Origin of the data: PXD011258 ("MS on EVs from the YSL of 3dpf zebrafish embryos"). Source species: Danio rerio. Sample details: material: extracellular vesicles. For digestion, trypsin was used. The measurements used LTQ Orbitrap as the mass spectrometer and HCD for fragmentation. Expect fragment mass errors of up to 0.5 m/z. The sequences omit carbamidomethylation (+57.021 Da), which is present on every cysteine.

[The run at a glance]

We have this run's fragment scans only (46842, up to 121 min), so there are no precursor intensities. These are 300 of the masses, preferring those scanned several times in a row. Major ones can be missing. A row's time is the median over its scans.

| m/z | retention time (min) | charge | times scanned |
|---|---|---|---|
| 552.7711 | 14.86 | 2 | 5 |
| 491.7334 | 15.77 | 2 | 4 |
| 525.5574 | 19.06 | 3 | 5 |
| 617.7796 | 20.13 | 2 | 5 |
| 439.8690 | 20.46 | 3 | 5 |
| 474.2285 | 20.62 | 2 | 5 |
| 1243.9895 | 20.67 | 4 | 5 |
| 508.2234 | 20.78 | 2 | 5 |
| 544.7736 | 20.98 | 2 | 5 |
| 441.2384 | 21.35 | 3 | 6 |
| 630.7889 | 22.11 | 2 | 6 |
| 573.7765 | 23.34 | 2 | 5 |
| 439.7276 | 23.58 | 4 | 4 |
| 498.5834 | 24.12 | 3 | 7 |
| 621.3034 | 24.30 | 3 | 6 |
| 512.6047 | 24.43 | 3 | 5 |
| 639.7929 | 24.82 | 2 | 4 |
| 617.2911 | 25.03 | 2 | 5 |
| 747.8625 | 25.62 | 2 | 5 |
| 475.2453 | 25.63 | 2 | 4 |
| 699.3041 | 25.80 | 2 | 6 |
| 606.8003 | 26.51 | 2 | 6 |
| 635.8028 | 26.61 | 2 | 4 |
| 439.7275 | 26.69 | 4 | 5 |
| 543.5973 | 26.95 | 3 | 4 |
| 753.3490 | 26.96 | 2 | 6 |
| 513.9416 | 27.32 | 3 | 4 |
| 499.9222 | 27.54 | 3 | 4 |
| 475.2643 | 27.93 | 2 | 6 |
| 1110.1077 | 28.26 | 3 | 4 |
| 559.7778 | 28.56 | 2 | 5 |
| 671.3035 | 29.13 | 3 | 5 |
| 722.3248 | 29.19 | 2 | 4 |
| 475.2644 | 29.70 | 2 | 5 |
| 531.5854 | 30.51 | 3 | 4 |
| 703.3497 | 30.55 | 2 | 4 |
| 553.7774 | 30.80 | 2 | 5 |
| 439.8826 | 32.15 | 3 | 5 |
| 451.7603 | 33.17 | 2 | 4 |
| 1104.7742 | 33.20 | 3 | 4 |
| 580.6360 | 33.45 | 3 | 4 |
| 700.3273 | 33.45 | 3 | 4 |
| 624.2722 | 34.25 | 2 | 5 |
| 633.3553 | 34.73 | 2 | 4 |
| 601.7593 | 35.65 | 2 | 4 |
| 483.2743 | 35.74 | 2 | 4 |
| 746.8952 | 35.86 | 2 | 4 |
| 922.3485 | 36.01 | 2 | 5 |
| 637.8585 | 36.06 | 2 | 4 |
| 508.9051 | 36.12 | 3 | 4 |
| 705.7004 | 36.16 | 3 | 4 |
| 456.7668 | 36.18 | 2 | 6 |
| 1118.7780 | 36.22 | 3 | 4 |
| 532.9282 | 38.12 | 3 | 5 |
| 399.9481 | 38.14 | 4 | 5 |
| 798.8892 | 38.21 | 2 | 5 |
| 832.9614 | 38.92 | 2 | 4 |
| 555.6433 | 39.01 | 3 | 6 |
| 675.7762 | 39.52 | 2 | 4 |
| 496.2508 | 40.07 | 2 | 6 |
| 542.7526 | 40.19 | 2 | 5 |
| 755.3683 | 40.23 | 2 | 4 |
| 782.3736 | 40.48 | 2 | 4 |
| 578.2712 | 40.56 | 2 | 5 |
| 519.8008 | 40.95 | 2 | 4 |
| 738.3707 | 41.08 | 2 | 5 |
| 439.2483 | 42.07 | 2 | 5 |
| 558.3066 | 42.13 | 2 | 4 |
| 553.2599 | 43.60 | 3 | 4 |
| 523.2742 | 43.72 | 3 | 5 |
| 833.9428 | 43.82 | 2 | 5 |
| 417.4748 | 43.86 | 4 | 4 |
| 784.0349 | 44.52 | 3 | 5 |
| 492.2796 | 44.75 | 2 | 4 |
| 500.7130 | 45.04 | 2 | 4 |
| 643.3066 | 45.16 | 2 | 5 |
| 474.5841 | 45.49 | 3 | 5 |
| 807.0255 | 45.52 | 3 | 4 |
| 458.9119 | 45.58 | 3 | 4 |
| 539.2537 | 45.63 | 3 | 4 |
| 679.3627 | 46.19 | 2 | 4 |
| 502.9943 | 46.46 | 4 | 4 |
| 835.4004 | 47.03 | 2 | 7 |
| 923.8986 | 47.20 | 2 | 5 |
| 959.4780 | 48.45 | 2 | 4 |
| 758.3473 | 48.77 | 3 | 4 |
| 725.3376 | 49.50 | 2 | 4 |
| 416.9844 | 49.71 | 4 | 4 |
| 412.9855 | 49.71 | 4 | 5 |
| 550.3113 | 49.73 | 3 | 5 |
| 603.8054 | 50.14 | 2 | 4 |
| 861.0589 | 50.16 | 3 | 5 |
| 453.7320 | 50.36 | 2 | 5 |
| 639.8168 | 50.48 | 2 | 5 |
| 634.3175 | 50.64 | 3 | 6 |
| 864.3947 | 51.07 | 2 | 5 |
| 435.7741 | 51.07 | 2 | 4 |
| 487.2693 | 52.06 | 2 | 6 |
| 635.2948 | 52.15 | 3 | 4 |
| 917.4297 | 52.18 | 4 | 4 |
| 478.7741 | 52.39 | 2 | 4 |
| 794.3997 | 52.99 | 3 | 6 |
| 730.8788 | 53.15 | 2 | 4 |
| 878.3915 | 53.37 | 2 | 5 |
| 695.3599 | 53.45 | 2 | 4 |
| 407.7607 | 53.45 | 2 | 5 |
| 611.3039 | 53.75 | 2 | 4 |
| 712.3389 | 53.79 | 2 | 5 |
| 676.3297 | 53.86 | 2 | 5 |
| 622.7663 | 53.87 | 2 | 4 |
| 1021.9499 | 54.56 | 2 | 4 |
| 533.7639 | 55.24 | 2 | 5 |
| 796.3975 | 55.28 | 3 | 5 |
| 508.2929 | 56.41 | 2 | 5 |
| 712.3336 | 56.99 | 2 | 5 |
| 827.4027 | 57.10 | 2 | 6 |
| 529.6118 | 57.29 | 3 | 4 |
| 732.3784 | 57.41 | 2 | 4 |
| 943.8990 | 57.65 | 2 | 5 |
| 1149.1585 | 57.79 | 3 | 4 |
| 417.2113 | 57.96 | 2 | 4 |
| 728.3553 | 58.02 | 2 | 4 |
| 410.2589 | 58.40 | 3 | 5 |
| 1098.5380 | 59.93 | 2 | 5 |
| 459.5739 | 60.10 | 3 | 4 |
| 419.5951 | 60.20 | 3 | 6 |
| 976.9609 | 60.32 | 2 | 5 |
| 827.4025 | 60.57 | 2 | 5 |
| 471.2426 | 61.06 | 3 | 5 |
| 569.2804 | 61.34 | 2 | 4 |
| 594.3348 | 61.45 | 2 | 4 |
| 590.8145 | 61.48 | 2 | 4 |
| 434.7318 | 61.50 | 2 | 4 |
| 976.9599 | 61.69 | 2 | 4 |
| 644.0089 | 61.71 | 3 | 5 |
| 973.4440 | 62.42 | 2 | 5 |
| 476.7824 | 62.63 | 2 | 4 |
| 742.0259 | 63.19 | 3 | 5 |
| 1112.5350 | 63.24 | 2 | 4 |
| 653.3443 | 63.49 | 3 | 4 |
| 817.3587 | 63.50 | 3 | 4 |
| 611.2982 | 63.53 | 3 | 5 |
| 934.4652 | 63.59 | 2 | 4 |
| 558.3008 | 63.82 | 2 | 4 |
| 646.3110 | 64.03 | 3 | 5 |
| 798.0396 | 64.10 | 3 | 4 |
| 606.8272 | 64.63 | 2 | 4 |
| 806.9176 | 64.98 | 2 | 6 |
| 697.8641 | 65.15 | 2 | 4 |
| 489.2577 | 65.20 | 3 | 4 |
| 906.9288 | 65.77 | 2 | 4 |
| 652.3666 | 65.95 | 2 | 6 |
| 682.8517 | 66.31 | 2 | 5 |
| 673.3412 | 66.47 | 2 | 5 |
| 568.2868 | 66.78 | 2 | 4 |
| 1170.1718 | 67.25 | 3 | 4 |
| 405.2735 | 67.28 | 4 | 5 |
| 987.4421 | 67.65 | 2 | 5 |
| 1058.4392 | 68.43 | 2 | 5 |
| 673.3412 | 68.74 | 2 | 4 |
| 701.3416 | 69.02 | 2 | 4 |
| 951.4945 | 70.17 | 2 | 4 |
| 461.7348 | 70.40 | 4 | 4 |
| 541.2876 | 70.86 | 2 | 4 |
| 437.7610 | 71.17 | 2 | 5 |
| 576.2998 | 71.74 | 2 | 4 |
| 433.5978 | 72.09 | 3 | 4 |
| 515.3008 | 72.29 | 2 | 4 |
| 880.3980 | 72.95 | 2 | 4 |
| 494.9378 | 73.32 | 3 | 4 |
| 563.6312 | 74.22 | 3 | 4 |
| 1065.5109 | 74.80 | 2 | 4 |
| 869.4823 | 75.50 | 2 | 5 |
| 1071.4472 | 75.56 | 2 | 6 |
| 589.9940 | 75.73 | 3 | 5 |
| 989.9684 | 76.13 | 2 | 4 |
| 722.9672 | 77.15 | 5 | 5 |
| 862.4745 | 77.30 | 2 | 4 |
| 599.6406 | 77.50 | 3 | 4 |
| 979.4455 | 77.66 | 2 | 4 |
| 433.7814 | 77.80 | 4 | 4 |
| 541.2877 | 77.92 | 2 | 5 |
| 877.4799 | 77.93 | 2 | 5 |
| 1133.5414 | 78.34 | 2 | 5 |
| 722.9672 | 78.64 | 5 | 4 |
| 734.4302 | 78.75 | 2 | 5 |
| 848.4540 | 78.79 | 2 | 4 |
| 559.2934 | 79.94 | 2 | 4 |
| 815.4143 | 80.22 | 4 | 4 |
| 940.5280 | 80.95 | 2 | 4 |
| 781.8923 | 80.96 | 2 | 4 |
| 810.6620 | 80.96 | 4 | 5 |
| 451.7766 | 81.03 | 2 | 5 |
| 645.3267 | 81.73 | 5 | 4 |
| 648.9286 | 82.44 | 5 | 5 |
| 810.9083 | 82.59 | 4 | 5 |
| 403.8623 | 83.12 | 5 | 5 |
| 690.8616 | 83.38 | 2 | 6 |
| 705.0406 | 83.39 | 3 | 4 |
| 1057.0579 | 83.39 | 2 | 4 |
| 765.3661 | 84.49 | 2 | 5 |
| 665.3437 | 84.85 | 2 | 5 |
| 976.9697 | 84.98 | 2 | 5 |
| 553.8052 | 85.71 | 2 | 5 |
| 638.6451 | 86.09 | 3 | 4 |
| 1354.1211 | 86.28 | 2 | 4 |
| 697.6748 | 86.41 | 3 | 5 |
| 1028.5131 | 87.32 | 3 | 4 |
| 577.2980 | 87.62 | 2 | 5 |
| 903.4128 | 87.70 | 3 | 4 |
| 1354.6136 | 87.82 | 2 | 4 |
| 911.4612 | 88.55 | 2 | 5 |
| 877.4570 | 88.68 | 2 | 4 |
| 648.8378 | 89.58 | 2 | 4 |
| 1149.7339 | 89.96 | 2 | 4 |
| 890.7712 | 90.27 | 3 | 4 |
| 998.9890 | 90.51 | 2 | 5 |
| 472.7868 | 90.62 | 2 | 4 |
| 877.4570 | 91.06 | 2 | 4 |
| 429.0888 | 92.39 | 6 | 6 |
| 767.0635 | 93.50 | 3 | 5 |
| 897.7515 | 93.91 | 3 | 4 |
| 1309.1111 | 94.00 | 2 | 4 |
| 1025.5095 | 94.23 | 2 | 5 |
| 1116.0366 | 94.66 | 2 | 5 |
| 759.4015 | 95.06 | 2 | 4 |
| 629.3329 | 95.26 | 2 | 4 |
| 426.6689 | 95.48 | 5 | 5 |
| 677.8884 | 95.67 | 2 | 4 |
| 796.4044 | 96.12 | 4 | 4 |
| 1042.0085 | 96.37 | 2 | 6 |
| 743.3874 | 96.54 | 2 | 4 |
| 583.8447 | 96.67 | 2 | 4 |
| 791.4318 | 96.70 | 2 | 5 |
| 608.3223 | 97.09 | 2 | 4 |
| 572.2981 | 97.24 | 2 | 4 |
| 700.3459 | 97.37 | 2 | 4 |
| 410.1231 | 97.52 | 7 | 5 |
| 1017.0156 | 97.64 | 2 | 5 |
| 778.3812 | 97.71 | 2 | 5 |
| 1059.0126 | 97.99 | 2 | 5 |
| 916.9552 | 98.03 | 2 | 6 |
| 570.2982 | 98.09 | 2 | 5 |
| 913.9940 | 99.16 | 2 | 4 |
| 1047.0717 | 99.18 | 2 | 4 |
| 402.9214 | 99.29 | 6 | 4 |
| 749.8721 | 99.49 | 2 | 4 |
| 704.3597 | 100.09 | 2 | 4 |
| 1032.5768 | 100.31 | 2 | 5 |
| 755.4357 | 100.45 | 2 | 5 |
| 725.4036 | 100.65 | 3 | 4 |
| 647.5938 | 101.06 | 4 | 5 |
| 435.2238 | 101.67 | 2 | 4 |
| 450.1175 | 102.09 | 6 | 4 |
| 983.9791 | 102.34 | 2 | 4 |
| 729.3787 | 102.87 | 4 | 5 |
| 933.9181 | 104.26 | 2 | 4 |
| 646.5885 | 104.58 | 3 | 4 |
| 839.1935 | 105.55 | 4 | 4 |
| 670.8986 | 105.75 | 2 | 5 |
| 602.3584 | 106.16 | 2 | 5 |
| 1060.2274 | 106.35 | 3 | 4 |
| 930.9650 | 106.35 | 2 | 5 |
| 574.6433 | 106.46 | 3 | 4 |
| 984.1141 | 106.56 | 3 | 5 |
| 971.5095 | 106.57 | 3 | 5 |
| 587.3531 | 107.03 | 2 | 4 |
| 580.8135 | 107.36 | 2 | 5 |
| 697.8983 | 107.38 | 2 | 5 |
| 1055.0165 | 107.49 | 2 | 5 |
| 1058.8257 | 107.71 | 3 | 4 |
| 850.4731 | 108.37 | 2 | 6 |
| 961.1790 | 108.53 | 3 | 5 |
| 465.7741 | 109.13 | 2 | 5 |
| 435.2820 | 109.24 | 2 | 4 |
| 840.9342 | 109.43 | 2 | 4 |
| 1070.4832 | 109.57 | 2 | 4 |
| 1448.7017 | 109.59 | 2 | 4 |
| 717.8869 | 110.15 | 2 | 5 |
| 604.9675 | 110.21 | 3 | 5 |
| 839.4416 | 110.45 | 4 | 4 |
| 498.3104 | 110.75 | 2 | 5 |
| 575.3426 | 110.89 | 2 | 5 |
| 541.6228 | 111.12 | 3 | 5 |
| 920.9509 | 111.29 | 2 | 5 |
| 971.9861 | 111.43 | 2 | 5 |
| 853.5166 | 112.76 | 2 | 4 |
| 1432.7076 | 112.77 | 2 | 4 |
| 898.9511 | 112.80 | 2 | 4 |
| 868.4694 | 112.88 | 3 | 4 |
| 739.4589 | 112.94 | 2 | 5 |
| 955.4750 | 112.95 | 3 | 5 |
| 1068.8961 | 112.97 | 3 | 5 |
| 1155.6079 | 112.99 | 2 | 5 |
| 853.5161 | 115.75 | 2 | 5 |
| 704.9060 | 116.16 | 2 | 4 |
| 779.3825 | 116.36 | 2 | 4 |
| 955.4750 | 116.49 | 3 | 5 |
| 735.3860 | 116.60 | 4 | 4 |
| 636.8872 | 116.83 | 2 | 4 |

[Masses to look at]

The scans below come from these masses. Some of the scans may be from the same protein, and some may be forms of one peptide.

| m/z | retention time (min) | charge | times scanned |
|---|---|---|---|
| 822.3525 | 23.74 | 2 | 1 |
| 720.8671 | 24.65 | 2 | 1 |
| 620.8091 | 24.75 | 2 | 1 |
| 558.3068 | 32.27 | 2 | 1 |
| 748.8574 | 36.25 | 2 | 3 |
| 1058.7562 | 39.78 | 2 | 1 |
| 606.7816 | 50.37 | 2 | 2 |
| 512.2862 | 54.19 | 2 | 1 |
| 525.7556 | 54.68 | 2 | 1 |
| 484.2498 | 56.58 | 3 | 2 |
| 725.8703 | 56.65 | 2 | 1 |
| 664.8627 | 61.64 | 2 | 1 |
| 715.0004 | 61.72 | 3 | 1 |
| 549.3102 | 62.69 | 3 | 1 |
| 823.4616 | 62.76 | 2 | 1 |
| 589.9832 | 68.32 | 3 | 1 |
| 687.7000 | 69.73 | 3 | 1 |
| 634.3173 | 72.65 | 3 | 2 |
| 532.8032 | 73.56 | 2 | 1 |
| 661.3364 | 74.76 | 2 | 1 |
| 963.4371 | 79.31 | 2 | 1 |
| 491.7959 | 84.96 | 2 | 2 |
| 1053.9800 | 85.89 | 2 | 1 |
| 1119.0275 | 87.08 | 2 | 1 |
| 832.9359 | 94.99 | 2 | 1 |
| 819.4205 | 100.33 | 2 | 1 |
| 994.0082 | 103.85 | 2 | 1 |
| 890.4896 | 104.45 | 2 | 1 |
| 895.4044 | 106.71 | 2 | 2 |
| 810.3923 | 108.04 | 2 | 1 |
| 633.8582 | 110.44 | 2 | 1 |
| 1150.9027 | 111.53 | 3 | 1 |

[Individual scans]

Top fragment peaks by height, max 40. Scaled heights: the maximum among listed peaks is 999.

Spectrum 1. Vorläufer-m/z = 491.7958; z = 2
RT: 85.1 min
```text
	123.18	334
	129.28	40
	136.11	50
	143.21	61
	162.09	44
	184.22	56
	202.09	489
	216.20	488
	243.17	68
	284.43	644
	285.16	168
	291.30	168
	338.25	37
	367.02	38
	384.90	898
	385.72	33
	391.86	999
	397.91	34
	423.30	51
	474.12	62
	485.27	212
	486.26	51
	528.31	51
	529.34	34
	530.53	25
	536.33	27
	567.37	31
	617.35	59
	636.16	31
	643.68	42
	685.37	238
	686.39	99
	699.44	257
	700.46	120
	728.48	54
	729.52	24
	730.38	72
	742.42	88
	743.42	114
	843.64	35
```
Best match: no reliable match

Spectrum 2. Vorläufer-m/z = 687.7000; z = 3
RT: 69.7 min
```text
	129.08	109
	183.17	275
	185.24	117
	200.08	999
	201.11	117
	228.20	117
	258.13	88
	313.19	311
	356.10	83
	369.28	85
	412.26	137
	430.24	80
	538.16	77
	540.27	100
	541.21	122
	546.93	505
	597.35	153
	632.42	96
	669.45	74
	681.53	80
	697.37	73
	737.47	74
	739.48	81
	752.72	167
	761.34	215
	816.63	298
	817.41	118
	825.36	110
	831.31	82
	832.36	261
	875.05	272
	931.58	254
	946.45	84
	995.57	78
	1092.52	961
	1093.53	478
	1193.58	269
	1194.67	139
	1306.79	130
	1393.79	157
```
Best match: AQIVQQSLTPYAEDLKEK 99%
Protein: Apolipoprotein A-IV (apoa4b.1, Q3B7G4)
What each peak is: 632.42 = y(5) | 761.34 = y(6) +E | 832.36 = y(7) +A | 1092.52 = y(9) +PY | 546.93 = y(9)^2 | 1193.58 = y(10) +T | 597.35 = y(10)^2 | 1306.79 = y(11) +L | 1393.79 = y(12) +S | 697.37 = y(12)^2 | 825.36 = y(14)^2 +QQ | 875.05 = y(15)^2 +V | 931.58 = y(16)^2 +I | 200.08 = b(2) +AQ | 313.19 = b(3) +I | 412.26 = b(4) +V | 540.27 = b(5) +Q | 129.08 = y(1)-18 | 258.13 = y(2)-18 | 816.63 = y(14)-18^2 | 737.47 = b(7)-18 | 1093.53 = y(9) isotope | 1194.67 = y(10) isotope

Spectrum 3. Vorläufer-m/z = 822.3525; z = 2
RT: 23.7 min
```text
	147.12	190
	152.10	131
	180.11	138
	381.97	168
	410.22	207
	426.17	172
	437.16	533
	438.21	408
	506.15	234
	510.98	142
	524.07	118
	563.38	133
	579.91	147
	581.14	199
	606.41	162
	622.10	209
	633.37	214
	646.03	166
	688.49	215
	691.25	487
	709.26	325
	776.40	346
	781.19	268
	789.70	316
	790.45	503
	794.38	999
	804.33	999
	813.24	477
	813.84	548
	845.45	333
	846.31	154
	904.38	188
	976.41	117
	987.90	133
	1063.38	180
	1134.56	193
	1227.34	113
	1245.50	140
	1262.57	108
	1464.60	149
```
Best match: (+42.01)-HSDQASMPDDTAAQK 85%
Protein: Myosin-9 isoform X1 (myh9b, A0AC58J082)
What each peak is: 147.12 = y(1) +K | 633.37 = y(6) | 845.45 = y(8) +PD | 976.41 = y(9) +M | 1063.38 = y(10) +S | 1134.56 = y(11) +A | 1262.57 = y(12) +Q | 1464.60 = y(14) +SD | 180.11 = b(1) +(+42.01)-H | 381.97 = b(3) +SD | 581.14 = b(5) +QA | 506.15 = b(9)^2 | 1227.34 = b(11) +DT | 1245.50 = y(12)-17 | 563.38 = b(5)-18 | 781.19 = b(7)-18 | 152.10 = a(1) | 813.84 = prec-18^2 | 846.31 = y(8) isotope

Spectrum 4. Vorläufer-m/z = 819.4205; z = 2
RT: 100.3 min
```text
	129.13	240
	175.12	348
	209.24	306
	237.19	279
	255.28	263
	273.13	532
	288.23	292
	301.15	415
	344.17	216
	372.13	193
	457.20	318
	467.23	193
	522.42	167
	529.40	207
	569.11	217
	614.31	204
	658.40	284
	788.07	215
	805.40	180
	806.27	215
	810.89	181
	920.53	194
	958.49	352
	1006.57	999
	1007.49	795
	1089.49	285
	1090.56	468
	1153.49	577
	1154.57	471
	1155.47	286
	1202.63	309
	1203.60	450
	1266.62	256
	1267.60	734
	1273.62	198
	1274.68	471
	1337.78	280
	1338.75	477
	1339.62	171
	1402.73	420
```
Best match: GSGVALM(+15.99)SNFEQLLR 99%
Protein: Trimeric intracellular cation channel type A (tmem38a, Q6P2T0)
What each peak is: 175.12 = y(1) +R | 288.23 = y(2) +L | 529.40 = y(4) +QL | 658.40 = y(5) +E | 805.40 = y(6) +F | 1006.57 = y(8) +SN | 1153.49 = y(9) +M(+15.99) | 1266.62 = y(10) +L | 1337.78 = y(11) +A | 301.15 = b(4) | 372.13 = b(5) +A | 467.23 = b(6)-18 | 614.31 = b(7)-18 | 273.13 = a(4) | 344.17 = a(5) | 1007.49 = y(8) isotope | 1154.57 = y(9) isotope

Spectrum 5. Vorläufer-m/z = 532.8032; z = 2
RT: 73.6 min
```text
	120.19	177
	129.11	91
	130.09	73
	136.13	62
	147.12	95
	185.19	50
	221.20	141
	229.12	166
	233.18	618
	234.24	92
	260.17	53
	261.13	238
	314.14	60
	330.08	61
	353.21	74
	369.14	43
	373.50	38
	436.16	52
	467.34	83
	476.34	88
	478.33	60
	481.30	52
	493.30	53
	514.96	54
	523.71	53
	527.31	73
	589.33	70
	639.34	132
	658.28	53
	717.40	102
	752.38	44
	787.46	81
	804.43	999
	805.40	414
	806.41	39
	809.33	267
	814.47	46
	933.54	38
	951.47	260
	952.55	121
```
Best match: LFSQDTLLK 99%
Protein: Adipocyte plasma membrane-associated protein (apmap, Q803F5)
What each peak is: 147.12 = y(1) +K | 260.17 = y(2) +L | 589.33 = y(5) +DTL | 717.40 = y(6) +Q | 804.43 = y(7) +S | 951.47 = y(8) +F | 261.13 = b(2) +LF | 129.11 = y(1)-18 | 933.54 = y(8)-18 | 467.34 = y(8)-18^2 | 330.08 = b(3)-18 | 233.18 = a(2) | 476.34 = y(8)^2 or b(4) | 787.46 = b(7)-18 or y(7)-17 | 523.71 = prec-18^2 | 120.19 = F immonium | 952.55 = y(8) isotope

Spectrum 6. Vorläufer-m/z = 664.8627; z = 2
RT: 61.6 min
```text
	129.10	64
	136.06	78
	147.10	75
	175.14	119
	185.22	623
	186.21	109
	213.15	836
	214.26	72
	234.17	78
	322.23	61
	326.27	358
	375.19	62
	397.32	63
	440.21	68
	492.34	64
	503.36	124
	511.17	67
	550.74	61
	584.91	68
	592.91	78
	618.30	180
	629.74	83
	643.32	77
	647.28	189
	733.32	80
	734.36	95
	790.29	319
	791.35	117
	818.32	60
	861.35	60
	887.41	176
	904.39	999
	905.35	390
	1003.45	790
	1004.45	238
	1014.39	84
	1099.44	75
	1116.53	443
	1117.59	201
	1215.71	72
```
Best match: LVIVNGDDQLSR 99%
Protein: DNA-directed RNA polymerase subunit (polr2a, A0A0R4IMS9)
What each peak is: 175.14 = y(1) +R | 375.19 = y(3) +LS | 503.36 = y(4) +Q | 618.30 = y(5) +D | 733.32 = y(6) +D | 790.29 = y(7) +G | 904.39 = y(8) +N | 1003.45 = y(9) +V | 1116.53 = y(10) +I | 1215.71 = y(11) +V | 213.15 = b(2) +LV | 326.27 = b(3) +I | 887.41 = y(8)-17 | 1099.44 = y(10)-17 | 185.22 = a(2) | 397.32 = a(4) | 791.35 = y(7) isotope | 905.35 = y(8) isotope | 1004.45 = y(9) isotope | 1117.59 = y(10) isotope

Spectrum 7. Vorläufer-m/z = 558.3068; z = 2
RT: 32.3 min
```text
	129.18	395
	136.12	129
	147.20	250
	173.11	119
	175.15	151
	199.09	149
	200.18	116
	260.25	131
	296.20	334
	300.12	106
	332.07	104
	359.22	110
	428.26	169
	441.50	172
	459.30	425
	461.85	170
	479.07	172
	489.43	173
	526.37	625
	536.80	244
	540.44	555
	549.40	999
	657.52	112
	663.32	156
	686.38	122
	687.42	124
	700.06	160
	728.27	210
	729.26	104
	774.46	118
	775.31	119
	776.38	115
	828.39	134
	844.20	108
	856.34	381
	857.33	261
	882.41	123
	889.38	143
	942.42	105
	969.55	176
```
Best match: (+42.01)-RETEVAQLK 50%
Protein: Myosin-9 isoform X1 (myh9b, A0AC58J082), if the peptide is right
What each peak is: 147.20 = y(1) +K | 260.25 = y(2) +L | 459.30 = y(4) +AQ | 687.42 = y(6) +EV | 199.09 = b(1) +(+42.01)-R | 728.27 = b(6) | 856.34 = b(7) +Q | 969.55 = b(8) +L | 129.18 = y(1)-18 | 300.12 = a(2) | 828.39 = a(7) | 549.40 = prec-18^2 | 729.26 = b(6) isotope | 857.33 = b(7) isotope

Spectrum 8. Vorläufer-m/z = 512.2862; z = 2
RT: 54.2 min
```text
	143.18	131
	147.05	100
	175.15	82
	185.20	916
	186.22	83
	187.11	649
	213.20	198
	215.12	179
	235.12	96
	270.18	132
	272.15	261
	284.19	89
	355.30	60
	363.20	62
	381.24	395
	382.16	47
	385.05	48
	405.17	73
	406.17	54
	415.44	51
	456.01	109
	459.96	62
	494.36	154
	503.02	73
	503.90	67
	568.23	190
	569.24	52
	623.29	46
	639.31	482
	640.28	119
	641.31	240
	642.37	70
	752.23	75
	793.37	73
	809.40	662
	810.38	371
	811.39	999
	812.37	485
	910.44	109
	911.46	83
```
Best match: LVGIEMPHK 99%
Protein: Uncharacterized protein wu:fc22b06 (wu:fc22b06, A0AC58IHX6)
What each peak is: 147.05 = y(1) +K | 284.19 = y(2) +H | 381.24 = y(3) +P | 641.31 = y(5) +EM | 811.39 = y(7) +GI | 910.44 = y(8) +V | 456.01 = y(8)^2 | 213.20 = b(2) +LV | 270.18 = b(3) +G | 363.20 = y(3)-18 | 623.29 = y(5)-18 | 793.37 = y(7)-18 | 494.36 = b(5)-18 | 185.20 = a(2) | 355.30 = a(4) | 382.16 = y(3) isotope | 642.37 = y(5) isotope | 812.37 = y(7) isotope

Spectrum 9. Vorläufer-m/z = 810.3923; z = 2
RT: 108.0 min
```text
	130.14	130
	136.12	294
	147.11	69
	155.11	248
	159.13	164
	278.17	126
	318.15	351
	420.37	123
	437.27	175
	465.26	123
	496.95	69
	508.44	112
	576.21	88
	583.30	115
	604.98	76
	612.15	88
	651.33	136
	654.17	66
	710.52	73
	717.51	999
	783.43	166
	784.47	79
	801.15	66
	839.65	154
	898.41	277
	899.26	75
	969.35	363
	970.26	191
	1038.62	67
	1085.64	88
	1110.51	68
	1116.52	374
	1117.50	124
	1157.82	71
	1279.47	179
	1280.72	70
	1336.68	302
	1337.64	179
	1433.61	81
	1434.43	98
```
Best match: SVPGYFADSLYAAMK 99%
Protein: Annexin (anxa5b, Q803A1)
What each peak is: 147.11 = y(1) +K | 278.17 = y(2) +M | 420.37 = y(4) +AA | 583.30 = y(5) +Y | 783.43 = y(7) +SL | 898.41 = y(8) +D | 969.35 = y(9) +A | 1116.52 = y(10) +F | 1279.47 = y(11) +Y | 1336.68 = y(12) +G | 1433.61 = y(13) +P | 717.51 = y(13)^2 | 651.33 = b(6) | 130.14 = y(1)-17 | 159.13 = a(2) | 136.12 = Y immonium | 784.47 = y(7) isotope | 899.26 = y(8) isotope | 970.26 = y(9) isotope | 1117.50 = y(10) isotope | 1337.64 = y(12) isotope

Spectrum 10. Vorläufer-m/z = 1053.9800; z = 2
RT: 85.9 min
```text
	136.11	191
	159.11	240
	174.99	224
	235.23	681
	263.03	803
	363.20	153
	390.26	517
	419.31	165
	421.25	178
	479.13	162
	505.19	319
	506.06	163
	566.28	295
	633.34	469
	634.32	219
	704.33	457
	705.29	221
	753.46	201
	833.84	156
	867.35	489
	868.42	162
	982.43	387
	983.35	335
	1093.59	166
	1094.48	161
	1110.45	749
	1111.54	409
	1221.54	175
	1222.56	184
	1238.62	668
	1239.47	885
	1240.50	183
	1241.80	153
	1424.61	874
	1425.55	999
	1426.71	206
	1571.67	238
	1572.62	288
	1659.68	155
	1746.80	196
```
Best match: VYVSSFWQQDYAQDTNR 99%
Protein: Uncharacterized protein wu:fc22b06 (wu:fc22b06, A0AC58IHX6)
What each peak is: 174.99 = y(1) +R | 390.26 = y(3) +TN | 505.19 = y(4) +D | 633.34 = y(5) +Q | 704.33 = y(6) +A | 867.35 = y(7) +Y | 982.43 = y(8) +D | 1110.45 = y(9) +Q | 1238.62 = y(10) +Q | 1424.61 = y(11) +W | 1571.67 = y(12) +F | 263.03 = b(2) +VY | 1221.54 = y(10)-17 | 1222.56 = b(10)-18 | 235.23 = a(2) | 421.25 = a(4) | 136.11 = Y immonium | 159.11 = W immonium | 634.32 = y(5) isotope | 705.29 = y(6) isotope | 868.42 = y(7) isotope | 1111.54 = y(9) isotope | 1572.62 = y(12) isotope

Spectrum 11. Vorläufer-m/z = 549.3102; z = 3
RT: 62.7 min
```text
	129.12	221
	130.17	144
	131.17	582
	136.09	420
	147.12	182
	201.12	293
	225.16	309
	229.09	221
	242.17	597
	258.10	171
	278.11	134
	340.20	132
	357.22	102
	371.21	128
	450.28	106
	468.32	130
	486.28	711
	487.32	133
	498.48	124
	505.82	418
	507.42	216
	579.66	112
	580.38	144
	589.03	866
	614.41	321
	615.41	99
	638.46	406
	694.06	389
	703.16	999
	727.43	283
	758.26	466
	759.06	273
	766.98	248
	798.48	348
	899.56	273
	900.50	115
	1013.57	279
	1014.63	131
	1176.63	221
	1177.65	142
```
Best match: LQEVYNTAIKPLEK 99%
Protein: Uncharacterized protein wu:fc22b06 (wu:fc22b06, A0AC58IHX6)
What each peak is: 147.12 = y(1) +K | 486.28 = y(4) +PLE | 614.41 = y(5) +K | 727.43 = y(6) +I | 798.48 = y(7) +A | 899.56 = y(8) +T | 450.28 = y(8)^2 | 1013.57 = y(9) +N | 507.42 = y(9)^2 | 1176.63 = y(10) +Y | 589.03 = y(10)^2 | 638.46 = y(11)^2 +V | 703.16 = y(12)^2 +E | 766.98 = y(13)^2 +Q | 242.17 = b(2) +LQ | 371.21 = b(3) +E | 129.12 = y(1)-18 | 258.10 = y(2)-18 | 468.32 = y(4)-18 | 498.48 = y(9)-18^2 | 694.06 = y(12)-18^2 | 136.09 = Y immonium | 487.32 = y(4) isotope | 615.41 = y(5) isotope | 900.50 = y(8) isotope | 1014.63 = y(9) isotope | 1177.65 = y(10) isotope

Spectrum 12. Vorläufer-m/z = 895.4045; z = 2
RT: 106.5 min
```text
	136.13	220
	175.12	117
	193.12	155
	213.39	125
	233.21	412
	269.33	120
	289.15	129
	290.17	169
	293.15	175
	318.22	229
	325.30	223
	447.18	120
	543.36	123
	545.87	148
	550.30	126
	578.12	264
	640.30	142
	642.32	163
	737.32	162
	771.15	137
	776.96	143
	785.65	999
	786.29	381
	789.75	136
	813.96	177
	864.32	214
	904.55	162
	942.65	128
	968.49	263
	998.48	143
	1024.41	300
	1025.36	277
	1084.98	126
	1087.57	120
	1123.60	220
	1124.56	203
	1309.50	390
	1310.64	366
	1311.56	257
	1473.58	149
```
Best match: GYPYGEVCQWFIDR 99%
Protein: Uncharacterized protein wu:fc22b06 (wu:fc22b06, A0AC58IHX6)
What each peak is: 175.12 = y(1) +R | 550.30 = y(4) +FID | 864.32 = y(6) +QW | 1024.41 = y(7) +C | 1123.60 = y(8) +V | 1309.50 = y(10) +GE | 737.32 = y(11)^2 +Y | 785.65 = y(12)^2 +P | 318.22 = b(3) +GYP | 193.12 = a(2) | 290.17 = y(2) or a(3) | 136.13 = Y immonium | 1310.64 = y(10) isotope

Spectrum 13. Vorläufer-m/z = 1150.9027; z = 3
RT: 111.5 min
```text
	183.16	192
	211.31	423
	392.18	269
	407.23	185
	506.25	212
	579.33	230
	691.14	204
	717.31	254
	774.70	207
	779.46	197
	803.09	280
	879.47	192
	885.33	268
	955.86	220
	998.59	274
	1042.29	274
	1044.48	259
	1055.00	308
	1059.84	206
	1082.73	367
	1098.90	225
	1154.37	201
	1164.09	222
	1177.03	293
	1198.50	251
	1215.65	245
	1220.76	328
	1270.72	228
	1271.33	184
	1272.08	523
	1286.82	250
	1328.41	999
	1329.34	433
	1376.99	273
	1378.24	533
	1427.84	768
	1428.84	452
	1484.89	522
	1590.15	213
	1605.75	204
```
Best match: ATTPLITVLTDENGAYSVGPLHSDSQYDISASK 90%
Protein: BOS complex subunit NOMO1 (nomo, X1WEJ6)
What each peak is: 392.18 = y(4) | 998.59 = y(9) | 774.70 = y(14)^2 | 803.09 = y(15)^2 +G | 1098.90 = y(21)^2 | 1220.76 = y(23)^2 +DE | 1271.33 = y(24)^2 +T | 1376.99 = y(26)^2 +VL | 1427.84 = y(27)^2 +T | 1059.84 = y(30)^3 +PLI | 1270.72 = b(25)^2 | 579.33 = b(6)-18 | 779.46 = b(8)-18

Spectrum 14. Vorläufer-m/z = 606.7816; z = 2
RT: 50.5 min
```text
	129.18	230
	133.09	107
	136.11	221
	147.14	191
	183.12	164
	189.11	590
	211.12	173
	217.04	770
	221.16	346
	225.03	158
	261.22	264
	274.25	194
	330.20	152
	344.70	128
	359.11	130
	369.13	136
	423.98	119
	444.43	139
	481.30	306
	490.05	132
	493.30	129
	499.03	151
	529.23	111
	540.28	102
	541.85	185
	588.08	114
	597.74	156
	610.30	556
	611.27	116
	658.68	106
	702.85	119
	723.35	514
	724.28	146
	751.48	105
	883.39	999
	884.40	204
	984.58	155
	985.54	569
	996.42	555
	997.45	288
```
Best match: SELCLEGYNK 99%
Protein: Myosin-9 isoform X1 (myh9b, A0AC58J082)
What each peak is: 147.14 = y(1) +K | 261.22 = y(2) +N | 481.30 = y(4) +GY | 610.30 = y(5) +E | 723.35 = y(6) +L | 883.39 = y(7) +C | 996.42 = y(8) +L | 499.03 = y(8)^2 | 217.04 = b(2) +SE | 330.20 = b(3) +L | 129.18 = y(1)-18 | 189.11 = a(2) | 597.74 = prec-18^2 | 136.11 = Y immonium | 611.27 = y(5) isotope | 724.28 = y(6) isotope | 884.40 = y(7) isotope | 997.45 = y(8) isotope

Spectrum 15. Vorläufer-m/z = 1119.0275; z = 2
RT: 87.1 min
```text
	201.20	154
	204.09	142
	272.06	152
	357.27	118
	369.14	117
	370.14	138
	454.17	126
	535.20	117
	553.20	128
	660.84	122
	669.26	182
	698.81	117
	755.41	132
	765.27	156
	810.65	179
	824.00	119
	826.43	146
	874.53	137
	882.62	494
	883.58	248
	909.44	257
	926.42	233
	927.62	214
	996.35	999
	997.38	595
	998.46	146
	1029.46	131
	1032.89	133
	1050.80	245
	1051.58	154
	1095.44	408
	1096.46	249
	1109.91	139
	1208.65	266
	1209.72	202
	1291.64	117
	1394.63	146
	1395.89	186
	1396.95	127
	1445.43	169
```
Best match: SISVSPSGQWLVSGSDDCTVR 99%
Protein: Ribosome biogenesis protein bop1 (bop1, A0JMQ0)
What each peak is: 535.20 = y(4) | 765.27 = y(6) +DD | 909.44 = y(8) +GS | 996.35 = y(9) +S | 1095.44 = y(10) +V | 1208.65 = y(11) +L | 1394.63 = y(12) +W | 882.62 = y(16)^2 | 201.20 = b(2) +SI | 1029.46 = b(10) | 357.27 = y(3)-18 | 369.14 = b(4)-18 | 553.20 = b(6)-18 | 826.43 = b(9)-17 | 1109.91 = prec-18^2 | 997.38 = y(9) isotope | 1096.46 = y(10) isotope | 1209.72 = y(11) isotope

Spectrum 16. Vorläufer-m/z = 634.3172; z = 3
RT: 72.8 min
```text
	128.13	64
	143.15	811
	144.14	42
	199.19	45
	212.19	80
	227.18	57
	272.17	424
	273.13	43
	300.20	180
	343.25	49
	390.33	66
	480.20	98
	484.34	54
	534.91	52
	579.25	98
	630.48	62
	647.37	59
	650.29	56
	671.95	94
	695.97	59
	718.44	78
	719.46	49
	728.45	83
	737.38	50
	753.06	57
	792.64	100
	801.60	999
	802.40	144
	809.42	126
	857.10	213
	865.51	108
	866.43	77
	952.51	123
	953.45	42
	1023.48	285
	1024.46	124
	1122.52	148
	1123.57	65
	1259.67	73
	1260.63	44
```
Best match: unidentified

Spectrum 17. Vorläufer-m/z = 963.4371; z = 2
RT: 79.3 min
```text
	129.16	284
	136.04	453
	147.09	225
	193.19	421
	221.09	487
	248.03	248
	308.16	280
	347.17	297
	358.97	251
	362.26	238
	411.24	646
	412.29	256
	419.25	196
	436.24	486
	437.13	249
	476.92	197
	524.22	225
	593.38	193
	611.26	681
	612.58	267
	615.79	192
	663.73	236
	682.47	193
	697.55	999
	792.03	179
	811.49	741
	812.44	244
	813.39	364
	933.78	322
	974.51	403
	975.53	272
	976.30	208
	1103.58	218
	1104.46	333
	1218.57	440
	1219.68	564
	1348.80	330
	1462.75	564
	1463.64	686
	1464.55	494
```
Best match: GYSGVDEDEYSISIYTK 99%
Protein: Mucolipin-2 (mcoln2, Q803Y8)
What each peak is: 147.09 = y(1) +K | 248.03 = y(2) +T | 411.24 = y(3) +Y | 524.22 = y(4) +I | 611.26 = y(5) +S | 811.49 = y(7) +SI | 974.51 = y(8) +Y | 1103.58 = y(9) +E | 1218.57 = y(10) +D | 1462.75 = y(12) +DE | 221.09 = b(2) +GY | 308.16 = b(3) +S | 129.16 = y(1)-18 | 593.38 = y(5)-18 | 347.17 = b(4)-18 | 193.19 = a(2) | 436.24 = a(5) | 136.04 = Y immonium | 812.44 = y(7) isotope | 975.53 = y(8) isotope

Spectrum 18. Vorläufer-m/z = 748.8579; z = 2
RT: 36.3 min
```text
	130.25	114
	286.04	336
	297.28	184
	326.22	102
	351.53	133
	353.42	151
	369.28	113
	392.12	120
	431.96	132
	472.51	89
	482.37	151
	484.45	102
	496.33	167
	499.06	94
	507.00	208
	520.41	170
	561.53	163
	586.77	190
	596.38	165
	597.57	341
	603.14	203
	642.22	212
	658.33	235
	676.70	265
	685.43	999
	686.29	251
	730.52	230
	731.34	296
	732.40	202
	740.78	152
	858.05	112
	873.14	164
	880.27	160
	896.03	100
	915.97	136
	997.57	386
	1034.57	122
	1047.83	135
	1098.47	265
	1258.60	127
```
Best match: not identified

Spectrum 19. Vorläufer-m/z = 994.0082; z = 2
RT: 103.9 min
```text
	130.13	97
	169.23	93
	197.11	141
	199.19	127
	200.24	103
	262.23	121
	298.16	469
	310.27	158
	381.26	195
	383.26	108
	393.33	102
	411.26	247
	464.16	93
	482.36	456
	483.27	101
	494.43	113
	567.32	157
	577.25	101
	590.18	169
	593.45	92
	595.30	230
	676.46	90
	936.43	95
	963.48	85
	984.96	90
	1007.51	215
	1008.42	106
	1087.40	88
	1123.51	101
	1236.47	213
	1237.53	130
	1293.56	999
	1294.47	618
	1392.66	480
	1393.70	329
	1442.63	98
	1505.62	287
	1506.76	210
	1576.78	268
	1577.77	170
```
Best match: TPVIALVGNDACWSQISR 99%
Protein: 2-hydroxyacyl-CoA lyase 2 (ilvbl, Q6NV04)
What each peak is: 262.23 = y(2) +SR | 590.18 = y(5) +SQI | 936.43 = y(7) +CW | 1007.51 = y(8) +A | 1236.47 = y(10) +ND | 1293.56 = y(11) +G | 1392.66 = y(12) +V | 1505.62 = y(13) +L | 1576.78 = y(14) +A | 199.19 = b(2) +TP | 298.16 = b(3) +V | 411.26 = b(4) +I | 482.36 = b(5) +A | 595.30 = b(6) +L | 393.33 = b(4)-18 | 464.16 = b(5)-18 | 577.25 = b(6)-18 | 676.46 = b(7)-18 | 963.48 = b(10)-17 | 383.26 = a(4) | 567.32 = a(6) | 984.96 = prec-18^2 | 483.27 = b(5) isotope | 1008.42 = y(8) isotope | 1237.53 = y(10) isotope | 1294.47 = y(11) isotope | 1393.70 = y(12) isotope | 1506.76 = y(13) isotope | 1577.77 = y(14) isotope

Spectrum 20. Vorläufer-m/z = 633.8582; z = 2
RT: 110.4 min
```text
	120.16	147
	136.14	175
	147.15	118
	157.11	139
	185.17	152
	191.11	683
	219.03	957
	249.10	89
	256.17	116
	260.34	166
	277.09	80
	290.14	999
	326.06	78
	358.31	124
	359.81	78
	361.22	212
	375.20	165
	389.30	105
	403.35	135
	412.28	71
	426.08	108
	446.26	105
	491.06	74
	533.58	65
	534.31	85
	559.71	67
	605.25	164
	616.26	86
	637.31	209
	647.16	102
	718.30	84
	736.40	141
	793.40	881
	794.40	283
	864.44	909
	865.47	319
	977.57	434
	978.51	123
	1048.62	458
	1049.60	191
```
Best match: AFALAGVTFEIK 99%
Protein: BOS complex subunit NOMO1 (nomo, X1WEJ6)
What each peak is: 147.15 = y(1) +K | 389.30 = y(3) +EI | 637.31 = y(5) +TF | 736.40 = y(6) +V | 793.40 = y(7) +G | 864.44 = y(8) +A | 977.57 = y(9) +L | 1048.62 = y(10) +A | 219.03 = b(2) +AF | 290.14 = b(3) +A | 403.35 = b(4) +L | 718.30 = y(6)-18 | 359.81 = y(6)-18^2 | 191.11 = a(2) | 375.20 = a(4) | 446.26 = a(5) | 120.16 = F immonium | 794.40 = y(7) isotope | 865.47 = y(8) isotope | 978.51 = y(9) isotope | 1049.60 = y(10) isotope

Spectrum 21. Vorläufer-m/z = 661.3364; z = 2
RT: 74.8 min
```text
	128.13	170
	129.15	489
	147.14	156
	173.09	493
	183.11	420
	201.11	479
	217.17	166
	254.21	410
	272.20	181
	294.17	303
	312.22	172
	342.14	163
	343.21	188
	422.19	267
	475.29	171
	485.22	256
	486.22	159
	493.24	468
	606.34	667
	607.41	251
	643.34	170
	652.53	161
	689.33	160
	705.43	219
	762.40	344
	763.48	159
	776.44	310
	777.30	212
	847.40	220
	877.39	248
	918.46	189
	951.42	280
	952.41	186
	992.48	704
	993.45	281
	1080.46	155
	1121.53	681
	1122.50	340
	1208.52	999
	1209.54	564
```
Best match: ISEDDGVLAQFK 99%
Protein: Solute carrier family 3 member 2b (slc3a2b, Q6P3H9)
What each peak is: 147.14 = y(1) +K | 294.17 = y(2) +F | 422.19 = y(3) +Q | 493.24 = y(4) +A | 606.34 = y(5) +L | 705.43 = y(6) +V | 762.40 = y(7) +G | 877.39 = y(8) +D | 992.48 = y(9) +D | 1121.53 = y(10) +E | 1208.52 = y(11) +S | 201.11 = b(2) +IS | 129.15 = y(1)-18 | 475.29 = y(4)-18 | 183.11 = b(2)-18 | 312.22 = b(3)-18 | 173.09 = a(2) | 652.53 = prec-18^2 | 607.41 = y(5) isotope | 763.48 = y(7) isotope | 993.45 = y(9) isotope | 1122.50 = y(10) isotope | 1209.54 = y(11) isotope

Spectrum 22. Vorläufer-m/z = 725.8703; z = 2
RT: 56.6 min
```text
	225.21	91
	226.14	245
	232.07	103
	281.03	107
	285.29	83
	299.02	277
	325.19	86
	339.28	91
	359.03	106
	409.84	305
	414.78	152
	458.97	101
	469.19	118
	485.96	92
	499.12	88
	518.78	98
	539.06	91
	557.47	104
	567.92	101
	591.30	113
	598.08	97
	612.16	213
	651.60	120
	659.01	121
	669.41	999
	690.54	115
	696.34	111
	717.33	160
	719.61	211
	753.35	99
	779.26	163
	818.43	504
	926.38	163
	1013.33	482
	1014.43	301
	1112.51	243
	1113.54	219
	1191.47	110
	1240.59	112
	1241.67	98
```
Best match: LPQVSFTSSGYHK 99%
Protein: BOS complex subunit NOMO1 (nomo, X1WEJ6)
What each peak is: 591.30 = y(5) | 779.26 = y(7) +TS | 926.38 = y(8) +F | 1013.33 = y(9) +S | 1112.51 = y(10) +V | 1240.59 = y(11) +Q | 669.41 = y(12)^2 +P | 339.28 = b(3) +LPQ | 1014.43 = y(9) isotope | 1241.67 = y(11) isotope

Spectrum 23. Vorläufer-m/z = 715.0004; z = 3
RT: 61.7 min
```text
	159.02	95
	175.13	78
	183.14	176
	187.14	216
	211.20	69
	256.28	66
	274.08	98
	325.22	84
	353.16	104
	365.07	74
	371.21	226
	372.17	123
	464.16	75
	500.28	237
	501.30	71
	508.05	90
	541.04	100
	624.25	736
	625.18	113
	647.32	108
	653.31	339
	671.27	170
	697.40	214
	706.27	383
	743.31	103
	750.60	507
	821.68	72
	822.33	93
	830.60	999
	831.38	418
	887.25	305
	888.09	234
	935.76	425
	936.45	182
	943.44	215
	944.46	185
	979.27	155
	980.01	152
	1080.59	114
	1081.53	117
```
Best match: ADSPLCGQAYHITNDEPVR 99%
Protein: Sterol-4-alpha-carboxylate 3-dehydrogenase, decarboxylating isoform X1 (nsdhl, A0AC58H6B7)
What each peak is: 175.13 = y(1) +R | 500.28 = y(4) +EPV | 365.07 = y(6)^2 +ND | 943.44 = y(8) +IT | 1080.59 = y(9) +H | 541.04 = y(9)^2 | 750.60 = y(13)^2 | 830.60 = y(14)^2 +C | 624.25 = y(16)^3 +PL | 979.27 = y(17)^2 +S | 653.31 = y(17)^3 | 187.14 = b(2) +AD | 274.08 = b(3) +S | 822.33 = b(15)^2 | 353.16 = b(4)-18 | 159.02 = a(2) | 371.21 = b(4) or y(3) | 887.25 = y(15)^2 or b(16)^2 | 935.76 = y(16)^2 or b(17)^2 | 501.30 = y(4) isotope

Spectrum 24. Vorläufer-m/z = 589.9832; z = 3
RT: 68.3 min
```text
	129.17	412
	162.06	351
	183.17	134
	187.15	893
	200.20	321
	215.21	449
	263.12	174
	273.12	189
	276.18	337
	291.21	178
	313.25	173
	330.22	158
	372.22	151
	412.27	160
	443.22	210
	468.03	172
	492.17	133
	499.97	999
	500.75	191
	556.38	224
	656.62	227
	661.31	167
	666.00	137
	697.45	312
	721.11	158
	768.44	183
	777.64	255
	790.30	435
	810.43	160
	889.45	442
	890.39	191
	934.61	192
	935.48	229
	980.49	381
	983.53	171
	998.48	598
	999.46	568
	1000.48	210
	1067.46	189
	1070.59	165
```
Best match: DGSLQRISAAEHKDLK 15%; alternatively SLLLNFTVTYDGPQAK with an M+1 precursor 15%
Protein: Pre-mRNA cleavage complex 2 protein Pcf11 (pcf11, Q5U393), if the peptide is right
What each peak is (first sequence): 998.48 = y(9) | 499.97 = y(9)^2 | 187.15 = b(4)^2 | 697.45 = b(13)^2 | 129.17 = y(1)-18

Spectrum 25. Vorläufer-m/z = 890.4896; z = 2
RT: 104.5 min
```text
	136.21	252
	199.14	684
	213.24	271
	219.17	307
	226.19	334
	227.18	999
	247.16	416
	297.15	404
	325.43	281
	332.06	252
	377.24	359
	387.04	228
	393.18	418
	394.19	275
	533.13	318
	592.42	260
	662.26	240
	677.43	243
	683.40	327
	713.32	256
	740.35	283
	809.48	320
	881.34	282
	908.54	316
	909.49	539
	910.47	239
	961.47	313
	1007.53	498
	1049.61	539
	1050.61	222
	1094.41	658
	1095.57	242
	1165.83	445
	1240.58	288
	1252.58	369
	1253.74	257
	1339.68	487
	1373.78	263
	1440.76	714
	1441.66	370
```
Best match: LILTSSASVVFEGTDIK 99%
Protein: Sterol-4-alpha-carboxylate 3-dehydrogenase, decarboxylating isoform X1 (nsdhl, A0AC58H6B7)
What each peak is: 533.13 = y(5) | 662.26 = y(6) +E | 809.48 = y(7) +F | 908.54 = y(8) +V | 1007.53 = y(9) +V | 1094.41 = y(10) +S | 1165.83 = y(11) +A | 1252.58 = y(12) +S | 1339.68 = y(13) +S | 1440.76 = y(14) +T | 227.18 = b(2) +LI | 199.14 = a(2) | 881.34 = prec-18^2 | 1095.57 = y(10) isotope | 1253.74 = y(12) isotope | 1441.66 = y(14) isotope

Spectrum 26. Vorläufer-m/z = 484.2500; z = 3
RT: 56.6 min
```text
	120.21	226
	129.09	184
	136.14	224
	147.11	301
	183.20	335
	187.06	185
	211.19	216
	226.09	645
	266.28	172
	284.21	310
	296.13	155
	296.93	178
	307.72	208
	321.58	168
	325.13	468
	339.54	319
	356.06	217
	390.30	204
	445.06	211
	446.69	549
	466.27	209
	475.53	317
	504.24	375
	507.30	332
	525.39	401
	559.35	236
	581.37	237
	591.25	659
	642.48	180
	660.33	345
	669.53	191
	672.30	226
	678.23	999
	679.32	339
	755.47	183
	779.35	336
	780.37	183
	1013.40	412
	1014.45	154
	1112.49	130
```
The same neutral mass as scan 22, in a different charge state and at about the same time. Shared peaks include scan 22's y(5), y(7), y(9), y(10) and y(12)^2.
Best match: LPQVSFTSSGYHK 99%
Protein: BOS complex subunit NOMO1 (nomo, X1WEJ6)
What each peak is: 147.11 = y(1) +K | 284.21 = y(2) +H | 504.24 = y(4) +GY | 591.25 = y(5) +S | 296.13 = y(5)^2 | 678.23 = y(6) +S | 339.54 = y(6)^2 | 779.35 = y(7) +T | 390.30 = y(7)^2 | 1013.40 = y(9) +SF | 507.30 = y(9)^2 | 1112.49 = y(10) +V | 669.53 = y(12)^2 +PQ | 446.69 = y(12)^3 | 211.19 = b(2) +LP | 525.39 = b(5) +QVS | 672.30 = b(6) +F | 129.09 = y(1)-18 | 266.28 = y(2)-18 | 755.47 = b(7)-18 | 183.20 = a(2) | 120.21 = F immonium | 136.14 = Y immonium | 679.32 = y(6) isotope | 780.37 = y(7) isotope | 1014.45 = y(9) isotope

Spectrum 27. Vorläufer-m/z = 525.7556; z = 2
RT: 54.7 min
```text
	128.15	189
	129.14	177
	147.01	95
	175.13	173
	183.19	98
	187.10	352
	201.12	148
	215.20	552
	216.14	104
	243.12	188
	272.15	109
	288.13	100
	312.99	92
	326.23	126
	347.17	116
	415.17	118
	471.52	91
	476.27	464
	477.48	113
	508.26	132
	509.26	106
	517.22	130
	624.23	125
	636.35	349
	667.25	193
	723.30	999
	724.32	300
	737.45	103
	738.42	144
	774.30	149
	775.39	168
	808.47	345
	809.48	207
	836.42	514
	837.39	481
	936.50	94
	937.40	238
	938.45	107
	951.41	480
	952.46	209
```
Best match: VDISCPGFR 99%
Protein: Histone acetyltransferase type B catalytic subunit (hat1, Q66HU5)
What each peak is: 175.13 = y(1) +R | 476.27 = y(4) +PGF | 636.35 = y(5) +C | 723.30 = y(6) +S | 836.42 = y(7) +I | 951.41 = y(8) +D | 215.20 = b(2) +VD | 415.17 = b(4) +IS | 187.10 = a(2) | 724.32 = y(6) isotope | 952.46 = y(8) isotope

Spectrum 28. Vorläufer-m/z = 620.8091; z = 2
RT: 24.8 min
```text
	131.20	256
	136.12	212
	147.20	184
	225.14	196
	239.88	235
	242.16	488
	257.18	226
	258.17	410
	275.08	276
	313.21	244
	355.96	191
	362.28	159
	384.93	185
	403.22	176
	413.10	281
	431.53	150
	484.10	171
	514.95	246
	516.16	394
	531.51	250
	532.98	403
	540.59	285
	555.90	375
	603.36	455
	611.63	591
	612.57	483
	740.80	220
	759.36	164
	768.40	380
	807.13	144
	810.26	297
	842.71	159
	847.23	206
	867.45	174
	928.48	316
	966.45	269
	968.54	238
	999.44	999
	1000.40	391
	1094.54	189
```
Best match: IQACHEAGVQK 99%
Protein: Sterol-4-alpha-carboxylate 3-dehydrogenase, decarboxylating isoform X1 (nsdhl, A0AC58H6B7)
What each peak is: 147.20 = y(1) +K | 275.08 = y(2) +Q | 768.40 = y(7) | 384.93 = y(7)^2 | 928.48 = y(8) +C | 999.44 = y(9) +A | 242.16 = b(2) +IQ | 313.21 = b(3) +A | 810.26 = b(7) | 867.45 = b(8) +G | 966.45 = b(9) +V | 1094.54 = b(10) +Q | 257.18 = y(2)-18 | 258.17 = y(2)-17 | 225.14 = b(2)-17 | 611.63 = prec-18^2 | 1000.40 = y(9) isotope

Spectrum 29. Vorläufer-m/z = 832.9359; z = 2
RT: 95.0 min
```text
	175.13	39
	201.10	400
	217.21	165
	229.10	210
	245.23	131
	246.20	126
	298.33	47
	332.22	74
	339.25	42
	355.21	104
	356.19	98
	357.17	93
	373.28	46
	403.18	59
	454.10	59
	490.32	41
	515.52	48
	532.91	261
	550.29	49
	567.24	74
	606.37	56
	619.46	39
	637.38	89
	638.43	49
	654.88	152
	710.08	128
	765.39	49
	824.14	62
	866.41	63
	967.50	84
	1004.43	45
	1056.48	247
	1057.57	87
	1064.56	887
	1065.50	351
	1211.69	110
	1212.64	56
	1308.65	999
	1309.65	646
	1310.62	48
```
Best match: DLQPFPTTQSLVYR 99%
Protein: Ribosome biogenesis protein bop1 (bop1, A0JMQ0)
What each peak is: 175.13 = y(1) +R | 550.29 = y(4) +LVY | 637.38 = y(5) +S | 765.39 = y(6) +Q | 866.41 = y(7) +T | 967.50 = y(8) +T | 1064.56 = y(9) +P | 532.91 = y(9)^2 | 1211.69 = y(10) +F | 606.37 = y(10)^2 | 1308.65 = y(11) +P | 654.88 = y(11)^2 | 229.10 = b(2) +DL | 357.17 = b(3) +Q | 454.10 = b(4) +P | 619.46 = y(5)-18 | 710.08 = y(12)-18^2 | 339.25 = b(3)-18 | 201.10 = a(2) | 824.14 = prec-18^2 | 638.43 = y(5) isotope | 1065.50 = y(9) isotope | 1212.64 = y(10) isotope | 1309.65 = y(11) isotope

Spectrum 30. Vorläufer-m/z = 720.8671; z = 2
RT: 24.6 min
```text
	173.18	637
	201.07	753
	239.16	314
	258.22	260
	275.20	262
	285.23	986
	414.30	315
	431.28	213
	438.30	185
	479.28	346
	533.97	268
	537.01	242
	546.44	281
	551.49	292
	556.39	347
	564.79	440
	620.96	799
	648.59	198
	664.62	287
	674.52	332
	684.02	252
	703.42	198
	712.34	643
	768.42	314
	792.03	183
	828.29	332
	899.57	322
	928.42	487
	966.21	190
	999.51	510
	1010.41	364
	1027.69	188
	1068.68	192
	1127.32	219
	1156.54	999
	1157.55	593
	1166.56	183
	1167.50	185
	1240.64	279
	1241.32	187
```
Relative to scan 28, the neutral mass is about 200.12 Da heavier. The peaks in common include that scan's y(2), y(7), y(8) and y(9). Shifted by that mass: that scan's b(7) to 1010.41 (b(9) here), b(9) to 1166.56 (b(11) here).
Best match: TVIQACHEAGVQK 99%
Protein: Sterol-4-alpha-carboxylate 3-dehydrogenase, decarboxylating isoform X1 (nsdhl, A0AC58H6B7)
What each peak is: 275.20 = y(2) +QK | 431.28 = y(4) +GV | 768.42 = y(7) +HEA | 928.42 = y(8) +C | 999.51 = y(9) +A | 1240.64 = y(11) +IQ | 620.96 = y(11)^2 | 201.07 = b(2) +TV | 1010.41 = b(9) | 1166.56 = b(11) +GV | 258.22 = y(2)-17 | 173.18 = a(2) | 414.30 = a(4) or y(4)-17 | 712.34 = prec-18^2

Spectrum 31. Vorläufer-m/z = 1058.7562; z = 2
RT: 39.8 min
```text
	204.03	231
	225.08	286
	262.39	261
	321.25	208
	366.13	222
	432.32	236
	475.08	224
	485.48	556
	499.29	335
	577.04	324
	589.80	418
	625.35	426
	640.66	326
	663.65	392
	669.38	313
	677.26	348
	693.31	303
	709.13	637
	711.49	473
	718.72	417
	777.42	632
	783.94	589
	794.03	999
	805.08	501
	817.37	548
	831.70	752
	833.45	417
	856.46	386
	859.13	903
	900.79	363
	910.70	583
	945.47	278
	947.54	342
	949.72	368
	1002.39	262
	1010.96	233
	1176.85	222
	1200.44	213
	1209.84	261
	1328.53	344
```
Best match: unassigned

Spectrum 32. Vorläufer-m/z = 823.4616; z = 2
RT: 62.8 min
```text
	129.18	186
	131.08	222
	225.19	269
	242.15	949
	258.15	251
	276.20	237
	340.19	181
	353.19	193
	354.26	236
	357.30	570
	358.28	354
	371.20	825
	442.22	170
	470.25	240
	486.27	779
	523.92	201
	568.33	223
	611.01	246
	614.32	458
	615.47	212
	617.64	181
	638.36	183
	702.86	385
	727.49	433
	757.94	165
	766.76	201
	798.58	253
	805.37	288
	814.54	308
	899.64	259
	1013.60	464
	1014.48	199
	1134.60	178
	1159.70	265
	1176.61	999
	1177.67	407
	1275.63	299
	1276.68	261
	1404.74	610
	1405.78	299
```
The same neutral mass as scan 11, in a different charge state and at about the same time. The peaks in common include scan 11's y(5), y(6), y(7), y(8), y(9), y(10), y(11)^2 and y(12)^2.
Best match: LQEVYNTAIKPLEK 99%
Protein: Uncharacterized protein wu:fc22b06 (wu:fc22b06, A0AC58IHX6)
What each peak is: 276.20 = y(2) +EK | 486.27 = y(4) +PL | 614.32 = y(5) +K | 727.49 = y(6) +I | 798.58 = y(7) +A | 899.64 = y(8) +T | 1013.60 = y(9) +N | 1176.61 = y(10) +Y | 1275.63 = y(11) +V | 638.36 = y(11)^2 | 1404.74 = y(12) +E | 702.86 = y(12)^2 | 242.15 = b(2) +LQ | 371.20 = b(3) +E | 470.25 = b(4) +V | 129.18 = y(1)-18 | 258.15 = y(2)-18 | 1159.70 = y(10)-17 | 757.94 = y(13)-18^2 | 225.19 = b(2)-17 | 353.19 = b(3)-18 | 354.26 = b(3)-17 | 442.22 = a(4) | 814.54 = prec-18^2 | 615.47 = y(5) isotope | 1177.67 = y(10) isotope | 1276.68 = y(11) isotope | 1405.78 = y(12) isotope

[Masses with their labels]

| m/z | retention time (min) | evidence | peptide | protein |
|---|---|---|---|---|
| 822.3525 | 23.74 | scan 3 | (+42.01)-HSDQASMPDDTAAQK | myh9b |
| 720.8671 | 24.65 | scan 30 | TVIQACHEAGVQK | nsdhl |
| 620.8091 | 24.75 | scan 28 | IQACHEAGVQK | nsdhl |
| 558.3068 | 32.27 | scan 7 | (+42.01)-RETEVAQLK (uncertain) | myh9b, if the peptide is right |
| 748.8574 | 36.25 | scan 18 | unknown | - |
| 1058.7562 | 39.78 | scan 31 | unknown | - |
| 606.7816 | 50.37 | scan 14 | SELCLEGYNK | myh9b |
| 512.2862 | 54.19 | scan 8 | LVGIEMPHK | wu:fc22b06 |
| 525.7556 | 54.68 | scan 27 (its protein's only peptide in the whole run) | VDISCPGFR | hat1 (rests on one peptide) |
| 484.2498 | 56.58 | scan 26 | LPQVSFTSSGYHK | nomo |
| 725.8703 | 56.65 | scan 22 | LPQVSFTSSGYHK | nomo |
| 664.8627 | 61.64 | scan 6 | LVIVNGDDQLSR | polr2a |
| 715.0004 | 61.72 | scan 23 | ADSPLCGQAYHITNDEPVR | nsdhl |
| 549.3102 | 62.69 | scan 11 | LQEVYNTAIKPLEK | wu:fc22b06 |
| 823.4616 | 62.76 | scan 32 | LQEVYNTAIKPLEK | wu:fc22b06 |
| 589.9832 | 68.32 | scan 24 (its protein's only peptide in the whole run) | DGSLQRISAAEHKDLK (only a guess) | pcf11, if the peptide is right (rests on one peptide) |
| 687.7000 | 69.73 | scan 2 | AQIVQQSLTPYAEDLKEK | apoa4b.1 |
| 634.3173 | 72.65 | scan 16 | unknown | - |
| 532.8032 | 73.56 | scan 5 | LFSQDTLLK | apmap |
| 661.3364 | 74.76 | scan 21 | ISEDDGVLAQFK | slc3a2b |
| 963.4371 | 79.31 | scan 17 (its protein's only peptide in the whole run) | GYSGVDEDEYSISIYTK | mcoln2 (rests on one peptide) |
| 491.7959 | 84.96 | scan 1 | unknown | - |
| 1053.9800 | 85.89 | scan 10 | VYVSSFWQQDYAQDTNR | wu:fc22b06 |
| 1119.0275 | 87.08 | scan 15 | SISVSPSGQWLVSGSDDCTVR | bop1 |
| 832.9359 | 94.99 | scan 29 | DLQPFPTTQSLVYR | bop1 |
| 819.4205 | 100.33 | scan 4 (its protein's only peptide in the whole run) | GSGVALM(+15.99)SNFEQLLR | tmem38a (rests on one peptide) |
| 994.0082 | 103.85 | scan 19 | TPVIALVGNDACWSQISR | ilvbl |
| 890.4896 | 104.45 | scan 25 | LILTSSASVVFEGTDIK | nsdhl |
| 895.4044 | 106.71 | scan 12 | GYPYGEVCQWFIDR | wu:fc22b06 |
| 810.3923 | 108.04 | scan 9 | SVPGYFADSLYAAMK | anxa5b |
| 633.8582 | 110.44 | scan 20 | AFALAGVTFEIK | nomo |
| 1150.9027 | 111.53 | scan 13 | ATTPLITVLTDENGAYSVGPLHSDSQYDISASK | nomo |

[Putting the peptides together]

- Scans 3 and 14: 2 peptides of Myosin-9 isoform X1 (myh9b, A0AC58J082). These scans cover residues 295-304 and 364-378 of its 1960 residues. Scan 7 may belong here too.
- Scans 8, 10, 11, 12 and 32: 4 peptides of Uncharacterized protein wu:fc22b06 (wu:fc22b06, A0AC58IHX6). These scans cover residues 464-477, 577-585, 608-621 and 692-708 of its 882 residues.
- Scans 13, 20, 22 and 26: 3 peptides of BOS complex subunit NOMO1 (nomo, X1WEJ6). These scans cover residues 809-841, 858-869 and 1113-1125 of its 1208 residues.
- Scans 15 and 29: 2 peptides of Ribosome biogenesis protein bop1 (bop1, A0JMQ0). These scans cover residues 427-440 and 448-468 of its 777 residues.
- Scans 23, 25, 28 and 30: 4 peptides of Sterol-4-alpha-carboxylate 3-dehydrogenase, decarboxylating isoform X1 (nsdhl, A0AC58H6B7). These scans cover residues 149-178 and 278-296 of its 395 residues.